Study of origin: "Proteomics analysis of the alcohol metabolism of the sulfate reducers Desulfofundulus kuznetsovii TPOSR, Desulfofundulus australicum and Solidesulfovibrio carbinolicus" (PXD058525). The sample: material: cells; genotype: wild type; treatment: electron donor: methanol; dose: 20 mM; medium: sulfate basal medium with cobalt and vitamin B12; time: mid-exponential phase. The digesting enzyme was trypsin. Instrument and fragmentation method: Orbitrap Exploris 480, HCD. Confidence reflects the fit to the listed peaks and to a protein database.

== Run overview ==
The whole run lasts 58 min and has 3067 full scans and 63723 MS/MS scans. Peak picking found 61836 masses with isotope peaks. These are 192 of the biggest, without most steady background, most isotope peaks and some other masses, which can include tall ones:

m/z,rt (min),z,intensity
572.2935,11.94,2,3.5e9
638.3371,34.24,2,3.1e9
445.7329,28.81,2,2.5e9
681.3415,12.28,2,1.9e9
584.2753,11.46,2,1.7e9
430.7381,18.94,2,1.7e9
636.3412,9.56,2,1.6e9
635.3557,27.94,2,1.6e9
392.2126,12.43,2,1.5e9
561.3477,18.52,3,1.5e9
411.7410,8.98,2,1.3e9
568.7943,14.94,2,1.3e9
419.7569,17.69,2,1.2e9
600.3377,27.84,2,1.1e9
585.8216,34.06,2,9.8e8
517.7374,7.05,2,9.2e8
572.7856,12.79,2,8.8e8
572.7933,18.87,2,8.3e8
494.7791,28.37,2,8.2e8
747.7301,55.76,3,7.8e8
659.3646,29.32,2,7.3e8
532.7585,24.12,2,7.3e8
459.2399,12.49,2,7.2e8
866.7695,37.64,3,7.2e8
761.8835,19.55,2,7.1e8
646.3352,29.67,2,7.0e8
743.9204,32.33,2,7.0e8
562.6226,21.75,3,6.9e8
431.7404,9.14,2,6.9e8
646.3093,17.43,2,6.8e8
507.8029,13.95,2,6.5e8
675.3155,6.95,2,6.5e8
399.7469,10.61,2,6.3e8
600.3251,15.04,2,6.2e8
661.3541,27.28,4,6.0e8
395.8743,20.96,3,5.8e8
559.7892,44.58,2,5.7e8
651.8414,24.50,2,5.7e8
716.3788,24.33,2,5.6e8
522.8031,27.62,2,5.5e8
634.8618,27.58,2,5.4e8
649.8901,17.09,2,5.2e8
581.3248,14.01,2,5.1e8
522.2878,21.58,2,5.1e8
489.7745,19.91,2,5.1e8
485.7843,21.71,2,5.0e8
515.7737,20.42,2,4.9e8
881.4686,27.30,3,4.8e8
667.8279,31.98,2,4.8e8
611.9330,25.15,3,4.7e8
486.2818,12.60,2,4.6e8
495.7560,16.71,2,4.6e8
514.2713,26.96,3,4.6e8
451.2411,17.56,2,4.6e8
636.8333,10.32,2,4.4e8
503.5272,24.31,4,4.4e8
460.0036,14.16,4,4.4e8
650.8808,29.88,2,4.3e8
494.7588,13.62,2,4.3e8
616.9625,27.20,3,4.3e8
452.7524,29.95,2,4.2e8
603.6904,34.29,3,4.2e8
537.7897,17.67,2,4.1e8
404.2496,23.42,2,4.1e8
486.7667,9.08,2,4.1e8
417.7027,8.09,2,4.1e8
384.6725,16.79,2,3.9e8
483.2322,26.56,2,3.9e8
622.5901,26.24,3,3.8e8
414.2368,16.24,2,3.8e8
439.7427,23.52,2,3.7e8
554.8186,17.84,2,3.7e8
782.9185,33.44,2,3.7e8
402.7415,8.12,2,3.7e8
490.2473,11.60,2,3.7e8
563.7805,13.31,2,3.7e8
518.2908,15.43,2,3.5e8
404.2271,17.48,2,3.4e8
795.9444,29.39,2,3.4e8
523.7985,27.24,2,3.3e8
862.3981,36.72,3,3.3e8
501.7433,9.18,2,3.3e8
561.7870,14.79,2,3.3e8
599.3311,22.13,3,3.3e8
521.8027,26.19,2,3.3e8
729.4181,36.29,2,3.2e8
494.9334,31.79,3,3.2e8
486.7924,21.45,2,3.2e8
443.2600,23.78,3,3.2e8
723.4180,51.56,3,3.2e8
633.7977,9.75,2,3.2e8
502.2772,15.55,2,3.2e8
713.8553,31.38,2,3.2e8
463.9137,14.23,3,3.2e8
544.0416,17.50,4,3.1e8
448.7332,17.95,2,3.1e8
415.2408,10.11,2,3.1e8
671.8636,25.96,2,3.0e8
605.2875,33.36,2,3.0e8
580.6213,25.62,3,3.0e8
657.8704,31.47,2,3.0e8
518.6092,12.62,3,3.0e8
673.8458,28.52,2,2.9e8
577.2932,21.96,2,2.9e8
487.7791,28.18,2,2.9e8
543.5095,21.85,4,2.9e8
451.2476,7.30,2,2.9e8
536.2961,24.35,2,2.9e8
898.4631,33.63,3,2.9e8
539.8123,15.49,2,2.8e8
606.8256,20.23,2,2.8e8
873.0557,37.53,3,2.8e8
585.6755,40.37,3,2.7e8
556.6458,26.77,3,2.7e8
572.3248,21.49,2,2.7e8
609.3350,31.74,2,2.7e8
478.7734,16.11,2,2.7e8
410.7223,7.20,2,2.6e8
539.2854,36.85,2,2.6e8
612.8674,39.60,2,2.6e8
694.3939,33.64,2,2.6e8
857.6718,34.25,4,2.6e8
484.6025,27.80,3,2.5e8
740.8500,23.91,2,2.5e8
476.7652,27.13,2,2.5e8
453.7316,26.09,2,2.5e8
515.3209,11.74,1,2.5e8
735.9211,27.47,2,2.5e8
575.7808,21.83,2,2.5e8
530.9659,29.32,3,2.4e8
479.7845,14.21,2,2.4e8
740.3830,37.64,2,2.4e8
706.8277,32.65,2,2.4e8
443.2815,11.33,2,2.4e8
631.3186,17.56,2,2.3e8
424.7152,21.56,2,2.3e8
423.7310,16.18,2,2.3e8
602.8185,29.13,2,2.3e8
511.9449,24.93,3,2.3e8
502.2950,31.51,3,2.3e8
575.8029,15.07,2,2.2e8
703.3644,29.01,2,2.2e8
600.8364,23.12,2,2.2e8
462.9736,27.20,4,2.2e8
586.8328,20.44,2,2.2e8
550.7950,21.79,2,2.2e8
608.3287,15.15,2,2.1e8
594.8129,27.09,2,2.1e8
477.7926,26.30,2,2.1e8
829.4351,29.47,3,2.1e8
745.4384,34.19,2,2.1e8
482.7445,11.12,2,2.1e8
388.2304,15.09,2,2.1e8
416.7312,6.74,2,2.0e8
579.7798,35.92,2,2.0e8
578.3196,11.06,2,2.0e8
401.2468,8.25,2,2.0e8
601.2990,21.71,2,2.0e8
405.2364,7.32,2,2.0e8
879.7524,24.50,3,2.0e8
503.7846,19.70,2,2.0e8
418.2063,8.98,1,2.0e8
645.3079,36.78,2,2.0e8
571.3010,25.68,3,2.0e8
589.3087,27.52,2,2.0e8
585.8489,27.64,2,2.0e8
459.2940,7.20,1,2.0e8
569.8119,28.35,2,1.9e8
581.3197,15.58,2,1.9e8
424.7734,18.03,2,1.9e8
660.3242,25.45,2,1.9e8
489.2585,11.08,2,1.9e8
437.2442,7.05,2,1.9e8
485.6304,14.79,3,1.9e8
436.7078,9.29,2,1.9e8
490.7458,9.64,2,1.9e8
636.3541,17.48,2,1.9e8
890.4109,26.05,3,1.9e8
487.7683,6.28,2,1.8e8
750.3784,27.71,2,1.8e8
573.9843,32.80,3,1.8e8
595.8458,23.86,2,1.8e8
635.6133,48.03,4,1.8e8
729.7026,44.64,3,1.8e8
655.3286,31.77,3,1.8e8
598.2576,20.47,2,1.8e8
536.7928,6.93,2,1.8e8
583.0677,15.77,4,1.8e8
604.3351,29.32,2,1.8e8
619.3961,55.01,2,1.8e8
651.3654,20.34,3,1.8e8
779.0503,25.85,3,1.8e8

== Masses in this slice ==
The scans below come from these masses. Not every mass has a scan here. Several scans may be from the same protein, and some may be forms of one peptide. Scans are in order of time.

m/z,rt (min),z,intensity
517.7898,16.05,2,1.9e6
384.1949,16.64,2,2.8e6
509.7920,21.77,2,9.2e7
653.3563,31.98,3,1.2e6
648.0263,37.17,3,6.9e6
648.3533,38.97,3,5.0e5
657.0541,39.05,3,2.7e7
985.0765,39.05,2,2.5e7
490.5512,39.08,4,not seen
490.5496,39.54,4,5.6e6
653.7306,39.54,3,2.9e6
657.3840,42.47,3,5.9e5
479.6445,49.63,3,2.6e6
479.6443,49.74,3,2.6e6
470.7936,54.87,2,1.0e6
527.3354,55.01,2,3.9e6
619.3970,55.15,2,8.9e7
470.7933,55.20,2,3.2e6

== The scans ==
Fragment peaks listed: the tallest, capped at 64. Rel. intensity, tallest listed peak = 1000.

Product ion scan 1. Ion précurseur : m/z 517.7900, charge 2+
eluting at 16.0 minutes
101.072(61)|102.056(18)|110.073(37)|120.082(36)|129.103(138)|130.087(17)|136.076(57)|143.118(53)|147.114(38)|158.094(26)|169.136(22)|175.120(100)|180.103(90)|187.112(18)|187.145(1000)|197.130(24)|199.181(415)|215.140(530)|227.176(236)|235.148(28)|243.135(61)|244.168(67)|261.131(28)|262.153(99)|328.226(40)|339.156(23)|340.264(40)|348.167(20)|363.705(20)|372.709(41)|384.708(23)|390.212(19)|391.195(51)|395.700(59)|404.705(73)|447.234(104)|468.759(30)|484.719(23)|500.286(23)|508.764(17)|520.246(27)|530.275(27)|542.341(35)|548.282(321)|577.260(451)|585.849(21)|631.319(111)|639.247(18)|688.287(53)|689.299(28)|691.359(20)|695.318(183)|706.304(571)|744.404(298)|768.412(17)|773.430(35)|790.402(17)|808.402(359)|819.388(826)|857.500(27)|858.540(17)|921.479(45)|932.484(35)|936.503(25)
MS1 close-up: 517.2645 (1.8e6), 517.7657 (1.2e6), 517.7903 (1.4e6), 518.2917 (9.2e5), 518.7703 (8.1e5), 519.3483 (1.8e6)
Call: IILM(+15.99)TGGGTR (prob. 0.99)
Ion assignments: 158.094 (y1-NH3), 175.120 (y1), 199.181 (a2), 227.176 (b2), 339.156 (y7-H2O++), 340.264 (b3), 390.212 (y4), 395.700 (y8-H2O++), 404.705 (y8++), 447.234 (y5), 530.275 (y6-H2O), 548.282 (y6), 631.319 (y7-CH4SO), 695.318 (y7), 744.404 (y8-CH4SO), 808.402 (y8), 921.479 (y9)
Another precursor seems to contribute: TLLEGEESR (2+, m/z 517.26): 215.140 (b2), 262.153 (y2), 328.226 (b3), 391.195 (y3), 577.260 (y5), 706.304 (y6), 819.388 (y7)

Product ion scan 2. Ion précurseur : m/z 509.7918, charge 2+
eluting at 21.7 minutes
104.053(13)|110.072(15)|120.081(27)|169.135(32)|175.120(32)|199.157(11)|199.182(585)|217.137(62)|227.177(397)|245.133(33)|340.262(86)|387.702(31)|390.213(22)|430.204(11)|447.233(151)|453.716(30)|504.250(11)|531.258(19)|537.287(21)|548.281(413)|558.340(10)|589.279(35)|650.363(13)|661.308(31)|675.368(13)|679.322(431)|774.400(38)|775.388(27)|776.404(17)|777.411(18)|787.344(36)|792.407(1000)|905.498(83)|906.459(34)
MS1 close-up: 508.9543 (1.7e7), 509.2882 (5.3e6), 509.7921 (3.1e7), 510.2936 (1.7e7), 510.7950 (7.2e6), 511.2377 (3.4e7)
Against scan 1, this peptide measures about 16.00 Da lighter. The peaks in common include scan 1's b2, b3, y1, y4, y5 and y6. Moved by the same mass: scan 1's y7 to 679.322, y8 to 792.407, y9 to 905.498.
Call: IILMTGGGTR (prob. 0.99)
Ion assignments: 104.053 (Imm-M), 175.120 (y1), 199.182 (a2), 217.137 (int. LM-CO), 227.177 (b2), 245.133 (int. LM), 340.262 (b3), 387.702 (y8-H2O++), 390.213 (y4), 430.204 (y5-NH3), 447.233 (y5), 531.258 (y6-NH3), 548.281 (y6), 661.308 (y7-H2O), 679.322 (y7), 774.400 (y8-H2O), 775.388 (y8-NH3), 792.407 (y8), 905.498 (y9)

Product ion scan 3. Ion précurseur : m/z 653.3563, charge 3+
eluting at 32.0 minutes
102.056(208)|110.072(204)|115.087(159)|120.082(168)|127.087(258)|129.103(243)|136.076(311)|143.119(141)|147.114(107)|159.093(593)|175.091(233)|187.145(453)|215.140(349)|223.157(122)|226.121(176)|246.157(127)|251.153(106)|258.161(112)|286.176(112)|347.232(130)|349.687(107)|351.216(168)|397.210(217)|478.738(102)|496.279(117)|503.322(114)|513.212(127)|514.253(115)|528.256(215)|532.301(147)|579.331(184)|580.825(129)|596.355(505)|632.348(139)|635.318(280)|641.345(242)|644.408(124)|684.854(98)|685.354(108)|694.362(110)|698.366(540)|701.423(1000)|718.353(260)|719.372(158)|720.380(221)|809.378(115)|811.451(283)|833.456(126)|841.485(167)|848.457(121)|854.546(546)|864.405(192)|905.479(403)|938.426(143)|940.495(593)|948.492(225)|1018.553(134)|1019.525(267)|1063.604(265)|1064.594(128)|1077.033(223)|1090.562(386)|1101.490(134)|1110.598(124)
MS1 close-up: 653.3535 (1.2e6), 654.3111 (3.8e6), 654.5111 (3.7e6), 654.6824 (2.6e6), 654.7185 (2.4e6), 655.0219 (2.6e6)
Call: HIYNIGLELGM(+15.99)PTGVLSK (prob. 0.99)
Ion assignments: 102.056 (Imm-E), 110.072 (Imm-H), 129.103 (y1-H2O), 136.076 (Imm-Y), 147.114 (y1), 215.140 (y4-NH3++), 223.157 (a2), 251.153 (b2), 347.232 (y3), 349.687 (b6++), 351.216 (y7++), 503.322 (y5), 528.256 (b4), 641.345 (b5), 698.366 (b6), 701.423 (y7), 719.372 (b13-H2O++), 811.451 (b7), 841.485 (y9-CH4SO), 848.457 (y8), 905.479 (y9), 940.495 (b8), 1110.598 (b10)
Another precursor seems to contribute: AMWVNPWNDPSIKPHSYAAYEDDFREK (5+, m/z 654.11): 579.331 (y4), 809.378 (y6), 938.426 (y7), 1101.490 (y8)

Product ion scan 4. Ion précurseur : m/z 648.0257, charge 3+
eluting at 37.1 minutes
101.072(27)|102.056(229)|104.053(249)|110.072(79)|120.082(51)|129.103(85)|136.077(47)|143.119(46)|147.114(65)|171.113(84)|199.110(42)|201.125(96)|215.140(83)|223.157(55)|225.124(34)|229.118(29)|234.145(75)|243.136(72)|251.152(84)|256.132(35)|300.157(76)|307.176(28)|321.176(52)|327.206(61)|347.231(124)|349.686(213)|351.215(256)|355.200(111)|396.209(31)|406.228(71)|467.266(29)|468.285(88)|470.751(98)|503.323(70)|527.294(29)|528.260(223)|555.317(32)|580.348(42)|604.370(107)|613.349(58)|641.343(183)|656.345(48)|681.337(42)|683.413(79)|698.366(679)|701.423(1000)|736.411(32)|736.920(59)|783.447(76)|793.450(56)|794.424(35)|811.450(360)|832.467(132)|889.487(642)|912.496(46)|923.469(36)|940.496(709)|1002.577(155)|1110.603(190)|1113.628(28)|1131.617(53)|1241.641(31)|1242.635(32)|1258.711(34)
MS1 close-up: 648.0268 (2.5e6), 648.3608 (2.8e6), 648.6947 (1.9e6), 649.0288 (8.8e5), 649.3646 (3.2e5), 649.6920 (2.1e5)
Relative to scan 3, the neutral mass is about 15.99 Da lighter. Shared peaks include that scan's b7, b8, b10, y1, y3, y5, y7 and y7++. Moved by the same mass: scan 3's y8 to 832.467, y9 to 889.487.
Call: HIYNIGLELGMPTGVLSK (prob. 0.99)
Ion assignments: 102.056 (Imm-E), 104.053 (Imm-M), 110.072 (Imm-H), 129.103 (y1-H2O), 136.077 (Imm-Y), 143.119 (int. IG-CO), 147.114 (y1), 171.113 (int. IG), 199.110 (int. PT), 201.125 (int. LS), 215.140 (y4-NH3++), 223.157 (a2), 225.124 (int. LE-H2O), 234.145 (y2), 243.136 (int. LE), 251.152 (b2), 256.132 (int. PTG), 300.157 (int. GLE), 321.176 (b5++), 347.231 (y3), 349.686 (b6++), 351.215 (y7++), 355.200 (int. PTGV), 396.209 (b3-H2O), 406.228 (b7++), 468.285 (int. PTGVL), 470.751 (b8++), 503.323 (y5), 527.294 (b9++), 528.260 (b4), 555.317 (int. PTGVLS), 604.370 (y6), 613.349 (a5), 641.343 (b5), 681.337 (b6-NH3), 683.413 (y7-H2O), 698.366 (b6), 701.423 (y7), 794.424 (b7-NH3), 811.450 (b7), 832.467 (y8), 889.487 (y9), 912.496 (a8), 923.469 (b8-NH3), 940.496 (b8), 1002.577 (y10), 1110.603 (b10), 1131.617 (y11), 1241.641 (b11), 1242.635 (b11 isotope)

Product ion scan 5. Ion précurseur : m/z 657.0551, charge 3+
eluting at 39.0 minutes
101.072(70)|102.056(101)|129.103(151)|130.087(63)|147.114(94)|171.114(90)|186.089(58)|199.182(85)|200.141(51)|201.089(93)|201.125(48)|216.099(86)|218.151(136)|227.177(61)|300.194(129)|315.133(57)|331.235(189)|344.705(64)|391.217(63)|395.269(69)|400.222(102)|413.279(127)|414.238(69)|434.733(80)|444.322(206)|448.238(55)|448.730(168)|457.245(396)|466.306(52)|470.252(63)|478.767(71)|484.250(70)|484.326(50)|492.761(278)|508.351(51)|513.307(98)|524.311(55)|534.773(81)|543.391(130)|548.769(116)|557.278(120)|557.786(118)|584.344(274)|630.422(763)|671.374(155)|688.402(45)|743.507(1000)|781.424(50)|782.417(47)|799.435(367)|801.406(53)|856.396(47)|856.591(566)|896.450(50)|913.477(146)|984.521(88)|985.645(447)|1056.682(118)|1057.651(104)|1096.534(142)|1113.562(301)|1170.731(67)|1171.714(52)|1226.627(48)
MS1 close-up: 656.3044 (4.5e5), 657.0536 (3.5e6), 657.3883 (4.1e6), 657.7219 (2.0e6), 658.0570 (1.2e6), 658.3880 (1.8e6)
Call: LGDKVASQNAEILSVLLAK (prob. 0.99)
Ion assignments: 101.072 (Imm-Q), 102.056 (Imm-E), 129.103 (y1-H2O), 130.087 (y1-NH3), 147.114 (y1), 171.114 (b2), 186.089 (int. NA), 199.182 (int. IL-CO), 200.141 (y2-H2O), 201.089 (int. AE), 201.125 (y2-NH3), 216.099 (int. SQ), 218.151 (y2), 227.177 (int. IL), 300.194 (int. LSV), 315.133 (int. NAE), 331.235 (y3), 391.217 (b8-H2O++), 400.222 (b8++), 413.279 (int. ILSV), 414.238 (b4), 444.322 (y4), 448.238 (b9-H2O++), 448.730 (b9-NH3++), 457.245 (b9++), 484.250 (b10-NH3++), 492.761 (b10++), 513.307 (b5), 543.391 (y5), 548.769 (b11-NH3++), 557.278 (b11++), 584.344 (b6), 630.422 (y6), 671.374 (b7), 743.507 (y7), 781.424 (b8-H2O), 782.417 (b8-NH3), 799.435 (b8), 856.591 (y8), 896.450 (b9-NH3), 913.477 (b9), 984.521 (b10), 985.645 (y9), 1056.682 (y10), 1096.534 (b11-NH3), 1113.562 (b11), 1170.731 (y11), 1226.627 (b12)

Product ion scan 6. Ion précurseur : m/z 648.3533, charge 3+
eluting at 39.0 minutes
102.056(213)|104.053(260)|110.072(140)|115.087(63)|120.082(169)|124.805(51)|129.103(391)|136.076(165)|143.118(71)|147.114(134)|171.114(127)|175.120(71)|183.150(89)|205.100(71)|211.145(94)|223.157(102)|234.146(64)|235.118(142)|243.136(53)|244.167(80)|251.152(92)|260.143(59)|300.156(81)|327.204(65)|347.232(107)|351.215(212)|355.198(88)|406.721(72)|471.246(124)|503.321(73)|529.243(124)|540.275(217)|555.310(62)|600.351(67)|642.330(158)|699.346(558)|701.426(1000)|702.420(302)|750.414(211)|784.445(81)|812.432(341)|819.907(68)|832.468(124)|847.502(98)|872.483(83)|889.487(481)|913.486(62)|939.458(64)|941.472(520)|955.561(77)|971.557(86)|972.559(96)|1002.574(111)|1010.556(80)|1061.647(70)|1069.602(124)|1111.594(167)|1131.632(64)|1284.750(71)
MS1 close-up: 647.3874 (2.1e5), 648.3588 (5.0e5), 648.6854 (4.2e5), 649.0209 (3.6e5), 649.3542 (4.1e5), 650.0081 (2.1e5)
Relative to scan 4, the neutral mass is about 0.98 Da heavier. Shared peaks include scan 4's y3, y5, y7, y7++, y8, y9, y10 and y11. Moved by the same mass, divided by the ion's charge: that scan's b4 to 529.243, b5 to 642.330, b6 to 699.346, b7 to 812.432, b7++ to 406.721.
Call: HIYN(+0.98)IGLELGMPTGVLSK (prob. 0.98)
Ion assignments: 102.056 (Imm-E), 104.053 (Imm-M), 110.072 (Imm-H), 129.103 (y1-H2O), 136.076 (Imm-Y), 143.118 (int. IG-CO), 147.114 (y1), 171.114 (int. IG), 223.157 (a2), 234.146 (y2), 243.136 (int. LE), 251.152 (b2), 300.156 (int. GLE), 347.232 (y3), 351.215 (y7++), 355.198 (int. PTGV), 406.721 (b7++), 471.246 (b8++), 503.321 (y5), 529.243 (b4), 642.330 (b5), 699.346 (b6), 701.426 (y7), 784.445 (a7), 812.432 (b7), 832.468 (y8), 889.487 (y9), 913.486 (a8), 941.472 (b8), 1002.574 (y10), 1111.594 (b10), 1131.632 (y11)

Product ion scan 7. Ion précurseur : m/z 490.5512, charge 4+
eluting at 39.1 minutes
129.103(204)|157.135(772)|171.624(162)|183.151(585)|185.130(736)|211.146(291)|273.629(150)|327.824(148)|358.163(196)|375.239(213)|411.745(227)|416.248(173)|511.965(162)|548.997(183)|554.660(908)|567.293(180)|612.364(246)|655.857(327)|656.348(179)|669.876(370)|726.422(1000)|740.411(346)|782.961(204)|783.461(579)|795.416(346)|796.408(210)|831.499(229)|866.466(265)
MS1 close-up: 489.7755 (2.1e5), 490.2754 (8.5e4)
Call: ALLPILDELLKAKEQHK (prob. 0.90)
Ion assignments: 129.103 (y1-H2O), 157.135 (a2), 183.151 (int. LP-CO), 185.130 (b2), 211.146 (int. LP), 358.163 (int. LDE), 416.248 (y14++++), 554.660 (y14+++), 612.364 (y10++), 669.876 (y11++), 726.422 (y12++), 740.411 (y6), 782.961 (y13++), 831.499 (y14++)

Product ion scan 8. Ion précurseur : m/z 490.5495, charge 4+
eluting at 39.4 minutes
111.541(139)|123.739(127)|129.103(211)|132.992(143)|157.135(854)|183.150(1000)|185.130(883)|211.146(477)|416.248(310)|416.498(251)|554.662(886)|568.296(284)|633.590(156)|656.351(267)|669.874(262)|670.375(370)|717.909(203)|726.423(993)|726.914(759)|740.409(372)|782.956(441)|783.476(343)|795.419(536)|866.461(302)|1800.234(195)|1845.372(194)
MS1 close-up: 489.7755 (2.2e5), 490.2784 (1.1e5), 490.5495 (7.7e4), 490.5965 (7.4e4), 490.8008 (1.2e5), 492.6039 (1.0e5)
The same precursor as scan 7 and at about the same time. Shared peaks include that scan's b2, y6, y11++, y12++, y13++, y14+++ and y14++++.
Call: ALLPILDELLKAKEQHK (prob. 0.90)
Ion assignments: 129.103 (y1-H2O), 157.135 (a2), 183.150 (int. LP-CO), 185.130 (b2), 211.146 (int. LP), 416.248 (y14++++), 416.498 (y14++++ isotope), 554.662 (y14+++), 669.874 (y11++), 670.375 (y11++ isotope), 717.909 (y12-NH3++), 726.423 (y12++), 740.409 (y6), 782.956 (y13++)

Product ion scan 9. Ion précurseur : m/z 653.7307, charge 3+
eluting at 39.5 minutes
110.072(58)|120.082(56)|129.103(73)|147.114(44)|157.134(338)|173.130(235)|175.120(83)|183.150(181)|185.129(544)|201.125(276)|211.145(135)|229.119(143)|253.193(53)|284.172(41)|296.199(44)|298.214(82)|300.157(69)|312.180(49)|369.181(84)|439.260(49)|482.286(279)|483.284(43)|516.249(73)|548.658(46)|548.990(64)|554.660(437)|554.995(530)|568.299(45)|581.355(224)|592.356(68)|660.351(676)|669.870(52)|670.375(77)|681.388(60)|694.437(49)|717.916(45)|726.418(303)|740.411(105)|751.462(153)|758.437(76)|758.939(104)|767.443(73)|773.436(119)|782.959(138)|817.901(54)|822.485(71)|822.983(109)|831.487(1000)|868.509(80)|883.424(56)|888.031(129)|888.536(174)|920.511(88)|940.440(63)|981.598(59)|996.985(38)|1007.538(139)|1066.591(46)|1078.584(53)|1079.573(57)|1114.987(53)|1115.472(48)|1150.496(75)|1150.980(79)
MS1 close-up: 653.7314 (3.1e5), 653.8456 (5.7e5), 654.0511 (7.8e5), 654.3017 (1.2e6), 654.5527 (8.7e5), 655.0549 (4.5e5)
The same neutral mass as scan 8, in a different charge state and at about the same time. Shared peaks include that scan's b2, y6, y11++, y12++, y13++ and y14+++.
Call: ALLPILDELLKAKEQHK (prob. 0.99)
Ion assignments: 110.072 (Imm-H), 129.103 (y1-H2O), 147.114 (y1), 157.134 (a2), 185.129 (b2), 284.172 (y2), 298.214 (b3), 439.260 (int. PILD), 554.660 (y14+++), 554.995 (y14+++ isotope), 568.299 (int. PILDE), 592.356 (y15+++), 669.870 (y11++), 670.375 (y11++ isotope), 681.388 (int. PILDEL), 726.418 (y12++), 740.411 (y6), 782.959 (y13++), 822.485 (y14-H2O++), 822.983 (y14-H2O++ isotope), 831.487 (y14++), 868.509 (y7), 888.031 (y15++), 888.536 (y15++ isotope), 981.598 (y8)

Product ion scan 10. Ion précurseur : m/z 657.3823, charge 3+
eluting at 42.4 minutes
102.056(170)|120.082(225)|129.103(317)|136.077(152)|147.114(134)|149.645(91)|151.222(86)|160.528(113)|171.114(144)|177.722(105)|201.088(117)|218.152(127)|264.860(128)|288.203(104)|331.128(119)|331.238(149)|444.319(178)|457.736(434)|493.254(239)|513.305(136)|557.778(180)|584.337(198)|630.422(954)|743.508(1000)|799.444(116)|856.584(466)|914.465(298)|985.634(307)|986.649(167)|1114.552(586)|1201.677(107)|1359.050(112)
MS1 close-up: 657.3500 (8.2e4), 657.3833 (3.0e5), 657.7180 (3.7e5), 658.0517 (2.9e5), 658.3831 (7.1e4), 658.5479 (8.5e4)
Relative to scan 5, this peptide measures about 0.98 Da heavier. The peaks in common include that scan's y1, y2, y3, y4, y6, y7, y8 and y9. Shifted by that mass, divided by the ion's charge: scan 5's b9 to 914.465, b9++ to 457.736, b10++ to 493.254, b11 to 1114.552, b11++ to 557.778.
Call: LGDKVASQN(+0.98)AEILSVLLAK (prob. 0.90) / LGDKVASQ(+0.98)NAEILSVLLAK (prob. 0.05)
Same sequence; the site is what is uncertain.
Ion assignments, taking the likeliest candidate: 102.056 (Imm-E), 129.103 (y1-H2O), 147.114 (y1), 171.114 (b2), 201.088 (int. AE), 218.152 (y2), 331.128 (int. SQN(+0.98)), 331.238 (y3), 444.319 (y4), 457.736 (b9++), 493.254 (b10++), 513.305 (b5), 557.778 (b11++), 584.337 (b6), 630.422 (y6), 743.508 (y7), 799.444 (b8), 856.584 (y8), 914.465 (b9), 985.634 (y9), 1114.552 (b11)

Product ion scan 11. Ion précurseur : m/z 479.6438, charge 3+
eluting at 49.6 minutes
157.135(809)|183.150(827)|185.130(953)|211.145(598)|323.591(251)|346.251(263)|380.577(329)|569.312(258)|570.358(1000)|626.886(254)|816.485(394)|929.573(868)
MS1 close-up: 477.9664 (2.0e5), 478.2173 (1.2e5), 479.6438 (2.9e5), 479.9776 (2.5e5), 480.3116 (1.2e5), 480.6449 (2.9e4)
Against scan 9, the neutral mass is about 522.26 Da lighter. The peaks in common include scan 9's b2. Moved by the same mass, divided by the ion's charge: that scan's y7 to 346.251 (y3 here), y14++ to 570.358 (y10++ here), y14+++ to 380.577 (y10+++ here).
Call: ALLPILDELLKAK (prob. 0.90)
Ion assignments: 157.135 (a2), 183.150 (int. LP-CO), 185.130 (b2), 211.145 (int. LP), 346.251 (y3), 380.577 (y10+++), 570.358 (y10++), 816.485 (y7), 929.573 (y8)

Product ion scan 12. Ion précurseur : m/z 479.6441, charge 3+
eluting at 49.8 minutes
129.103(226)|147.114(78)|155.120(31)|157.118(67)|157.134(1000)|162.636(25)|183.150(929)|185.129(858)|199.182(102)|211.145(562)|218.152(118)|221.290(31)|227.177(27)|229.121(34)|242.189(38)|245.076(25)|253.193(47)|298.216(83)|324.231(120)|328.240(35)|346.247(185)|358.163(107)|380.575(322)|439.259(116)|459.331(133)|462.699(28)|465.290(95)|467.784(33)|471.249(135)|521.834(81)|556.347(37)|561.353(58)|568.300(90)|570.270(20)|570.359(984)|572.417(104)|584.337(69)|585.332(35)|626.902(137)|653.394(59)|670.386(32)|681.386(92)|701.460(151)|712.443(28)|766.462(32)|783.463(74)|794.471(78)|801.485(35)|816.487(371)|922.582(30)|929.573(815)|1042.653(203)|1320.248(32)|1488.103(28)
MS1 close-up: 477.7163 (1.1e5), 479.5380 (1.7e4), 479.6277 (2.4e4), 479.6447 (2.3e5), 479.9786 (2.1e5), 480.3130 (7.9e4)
Same precursor as scan 11 and at about the same time. Recurring here: scan 11's b2, y3, y7, y8, y10++ and y10+++.
Call: ALLPILDELLKAK (prob. 0.99)
Ion assignments: 129.103 (y1-H2O), 147.114 (y1), 157.134 (a2), 183.150 (int. LP-CO), 185.129 (b2), 199.182 (int. LL-CO), 211.145 (int. LP), 218.152 (y2), 227.177 (int. LL), 229.121 (int. LD), 242.189 (int. LK), 245.076 (int. DE), 298.216 (b3), 324.231 (int. LLP), 346.247 (y3), 358.163 (int. LDE), 380.575 (y10+++), 439.259 (int. PILD), 459.331 (y4), 465.290 (y8++), 471.249 (int. ILDE), 521.834 (y9++), 561.353 (y10-H2O++), 568.300 (int. PILDE), 570.359 (y10++), 572.417 (y5), 626.902 (y11++), 681.386 (int. PILDEL), 701.460 (y6), 816.487 (y7), 929.573 (y8), 1042.653 (y9)

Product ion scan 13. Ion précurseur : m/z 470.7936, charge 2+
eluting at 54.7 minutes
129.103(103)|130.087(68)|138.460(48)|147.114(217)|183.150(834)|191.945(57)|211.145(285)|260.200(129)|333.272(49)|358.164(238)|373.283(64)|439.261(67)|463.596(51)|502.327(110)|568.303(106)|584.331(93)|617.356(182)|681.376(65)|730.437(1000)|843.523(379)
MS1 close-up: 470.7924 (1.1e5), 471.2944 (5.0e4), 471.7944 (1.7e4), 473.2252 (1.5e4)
Call: PILDELLK (prob. 0.98)
Ion assignments: 129.103 (y1-H2O), 130.087 (y1-NH3), 147.114 (y1), 183.150 (a2), 211.145 (b2), 260.200 (y2), 358.164 (int. LDE), 373.283 (y3), 439.261 (b4), 502.327 (y4), 568.303 (b5), 617.356 (y5), 681.376 (b6), 730.437 (y6), 843.523 (y7)

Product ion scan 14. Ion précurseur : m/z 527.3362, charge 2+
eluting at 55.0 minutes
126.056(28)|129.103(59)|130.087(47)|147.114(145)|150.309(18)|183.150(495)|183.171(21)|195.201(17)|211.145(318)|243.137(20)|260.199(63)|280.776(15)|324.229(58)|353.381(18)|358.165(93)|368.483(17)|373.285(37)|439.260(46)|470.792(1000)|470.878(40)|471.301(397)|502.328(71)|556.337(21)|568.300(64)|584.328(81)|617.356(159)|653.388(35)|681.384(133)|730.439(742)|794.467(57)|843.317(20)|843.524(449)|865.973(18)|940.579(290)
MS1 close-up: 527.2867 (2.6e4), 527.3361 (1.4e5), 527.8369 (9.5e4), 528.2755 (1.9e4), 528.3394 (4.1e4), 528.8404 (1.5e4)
Compared with scan 13, this peptide measures about 113.09 Da heavier. The peaks in common include scan 13's y1, y2, y3, y4, y5, y6 and y7. Shifted by that mass: scan 13's b2 to 324.229 (b3 here), b5 to 681.384 (b6 here), b6 to 794.467 (b7 here).
Call: LPILDELLK (prob. 0.99)
Ion assignments: 129.103 (y1-H2O), 130.087 (y1-NH3), 147.114 (y1), 183.150 (a2), 211.145 (b2), 243.137 (int. EL), 260.199 (y2), 324.229 (b3), 358.165 (int. LDE), 373.285 (y3), 439.260 (int. PILD), 470.792 (y8++), 502.328 (y4), 568.300 (int. PILDE), 617.356 (y5), 653.388 (a6), 681.384 (b6), 730.439 (y6), 794.467 (b7), 843.524 (y7), 940.579 (y8)

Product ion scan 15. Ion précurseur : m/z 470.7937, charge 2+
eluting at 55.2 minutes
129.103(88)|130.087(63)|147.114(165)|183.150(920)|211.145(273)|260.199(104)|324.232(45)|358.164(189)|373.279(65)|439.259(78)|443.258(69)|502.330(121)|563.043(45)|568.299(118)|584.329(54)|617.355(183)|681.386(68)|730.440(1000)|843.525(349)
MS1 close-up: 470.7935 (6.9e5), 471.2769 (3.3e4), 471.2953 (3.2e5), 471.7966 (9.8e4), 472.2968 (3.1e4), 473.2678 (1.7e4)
Same precursor as scan 13. Shared peaks include that scan's b6, y1, y2, y3, y4, y5, y6 and y7.
Call: PILDELLK (prob. 0.98)
Ion assignments: 129.103 (y1-H2O), 130.087 (y1-NH3), 147.114 (y1), 183.150 (a2), 211.145 (b2), 260.199 (y2), 324.232 (b3), 358.164 (int. LDE), 373.279 (y3), 439.259 (b4), 502.330 (y4), 568.299 (b5), 617.355 (y5), 681.386 (b6), 730.440 (y6), 843.525 (y7)

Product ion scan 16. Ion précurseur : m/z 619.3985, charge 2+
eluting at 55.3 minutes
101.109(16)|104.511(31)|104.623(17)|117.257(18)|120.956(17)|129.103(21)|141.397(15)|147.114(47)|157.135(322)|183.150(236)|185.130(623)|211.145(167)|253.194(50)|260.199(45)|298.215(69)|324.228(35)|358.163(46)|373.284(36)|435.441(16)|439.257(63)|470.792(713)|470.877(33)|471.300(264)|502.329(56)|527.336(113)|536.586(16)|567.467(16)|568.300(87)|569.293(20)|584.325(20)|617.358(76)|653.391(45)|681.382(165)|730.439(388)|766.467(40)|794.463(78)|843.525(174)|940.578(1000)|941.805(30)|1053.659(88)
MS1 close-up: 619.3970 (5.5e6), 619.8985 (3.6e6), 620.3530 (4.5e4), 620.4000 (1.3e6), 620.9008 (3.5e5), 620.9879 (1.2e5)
Against scan 14, the neutral mass is about 184.12 Da heavier. The peaks in common include scan 14's y2, y3, y4, y5, y6, y7, y8 and y8++.
Call: ALLPILDELLK (prob. 0.99)
Ion assignments: 101.109 (Imm-K), 129.103 (y1-H2O), 147.114 (y1), 157.135 (a2), 183.150 (int. LP-CO), 185.130 (b2), 211.145 (int. LP), 260.199 (y2), 298.215 (b3), 324.228 (int. LLP), 358.163 (int. LDE), 373.284 (y3), 439.257 (int. PILD), 470.792 (y8++), 502.329 (y4), 527.336 (y9++), 568.300 (int. PILDE), 617.358 (y5), 681.382 (int. PILDEL), 730.439 (y6), 843.525 (y7), 940.578 (y8), 1053.659 (y9)

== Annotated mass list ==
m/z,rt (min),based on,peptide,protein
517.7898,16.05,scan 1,IILM(+15.99)TGGGTR,Uridine kinase (A0A4P6HHG7)
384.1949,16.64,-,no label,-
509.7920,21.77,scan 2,IILMTGGGTR,Uridine kinase (A0A4P6HHG7)
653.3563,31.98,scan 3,HIYNIGLELGM(+15.99)PTGVLSK,Uridine kinase (A0A4P6HHG7)
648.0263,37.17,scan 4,HIYNIGLELGMPTGVLSK,Uridine kinase (A0A4P6HHG7)
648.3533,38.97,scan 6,HIYN(+0.98)IGLELGMPTGVLSK,Uridine kinase (A0A4P6HHG7)
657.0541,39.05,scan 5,LGDKVASQNAEILSVLLAK,Uridine kinase (A0A4P6HHG7)
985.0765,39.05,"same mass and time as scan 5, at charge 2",LGDKVASQNAEILSVLLAK,Uridine kinase (A0A4P6HHG7)
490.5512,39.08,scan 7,ALLPILDELLKAKEQHK,Uridine kinase (A0A4P6HHG7)
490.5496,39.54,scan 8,ALLPILDELLKAKEQHK,Uridine kinase (A0A4P6HHG7)
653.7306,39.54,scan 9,ALLPILDELLKAKEQHK,Uridine kinase (A0A4P6HHG7)
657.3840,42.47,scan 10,LGDKVASQN(+0.98)AEILSVLLAK (site uncertain),Uridine kinase (A0A4P6HHG7)
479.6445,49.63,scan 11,ALLPILDELLKAK,Uridine kinase (A0A4P6HHG7)
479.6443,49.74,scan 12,ALLPILDELLKAK,Uridine kinase (A0A4P6HHG7)
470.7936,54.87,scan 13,PILDELLK,Uridine kinase (A0A4P6HHG7)
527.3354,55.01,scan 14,LPILDELLK,Uridine kinase (A0A4P6HHG7)
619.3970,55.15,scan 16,ALLPILDELLK,Uridine kinase (A0A4P6HHG7)
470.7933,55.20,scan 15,PILDELLK,Uridine kinase (A0A4P6HHG7)

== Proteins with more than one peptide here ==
- Scans 1, 2, 3, 4, 5, 6, 7, 8, 9, 10, 11, 12, 13, 14, 15 and 16: 8 peptides of Uridine kinase (C3Y92_01190, A0A4P6HHG7, Solidesulfovibrio carbinolicus). These scans cover residues 63-89 and 92-128 of its 284 residues.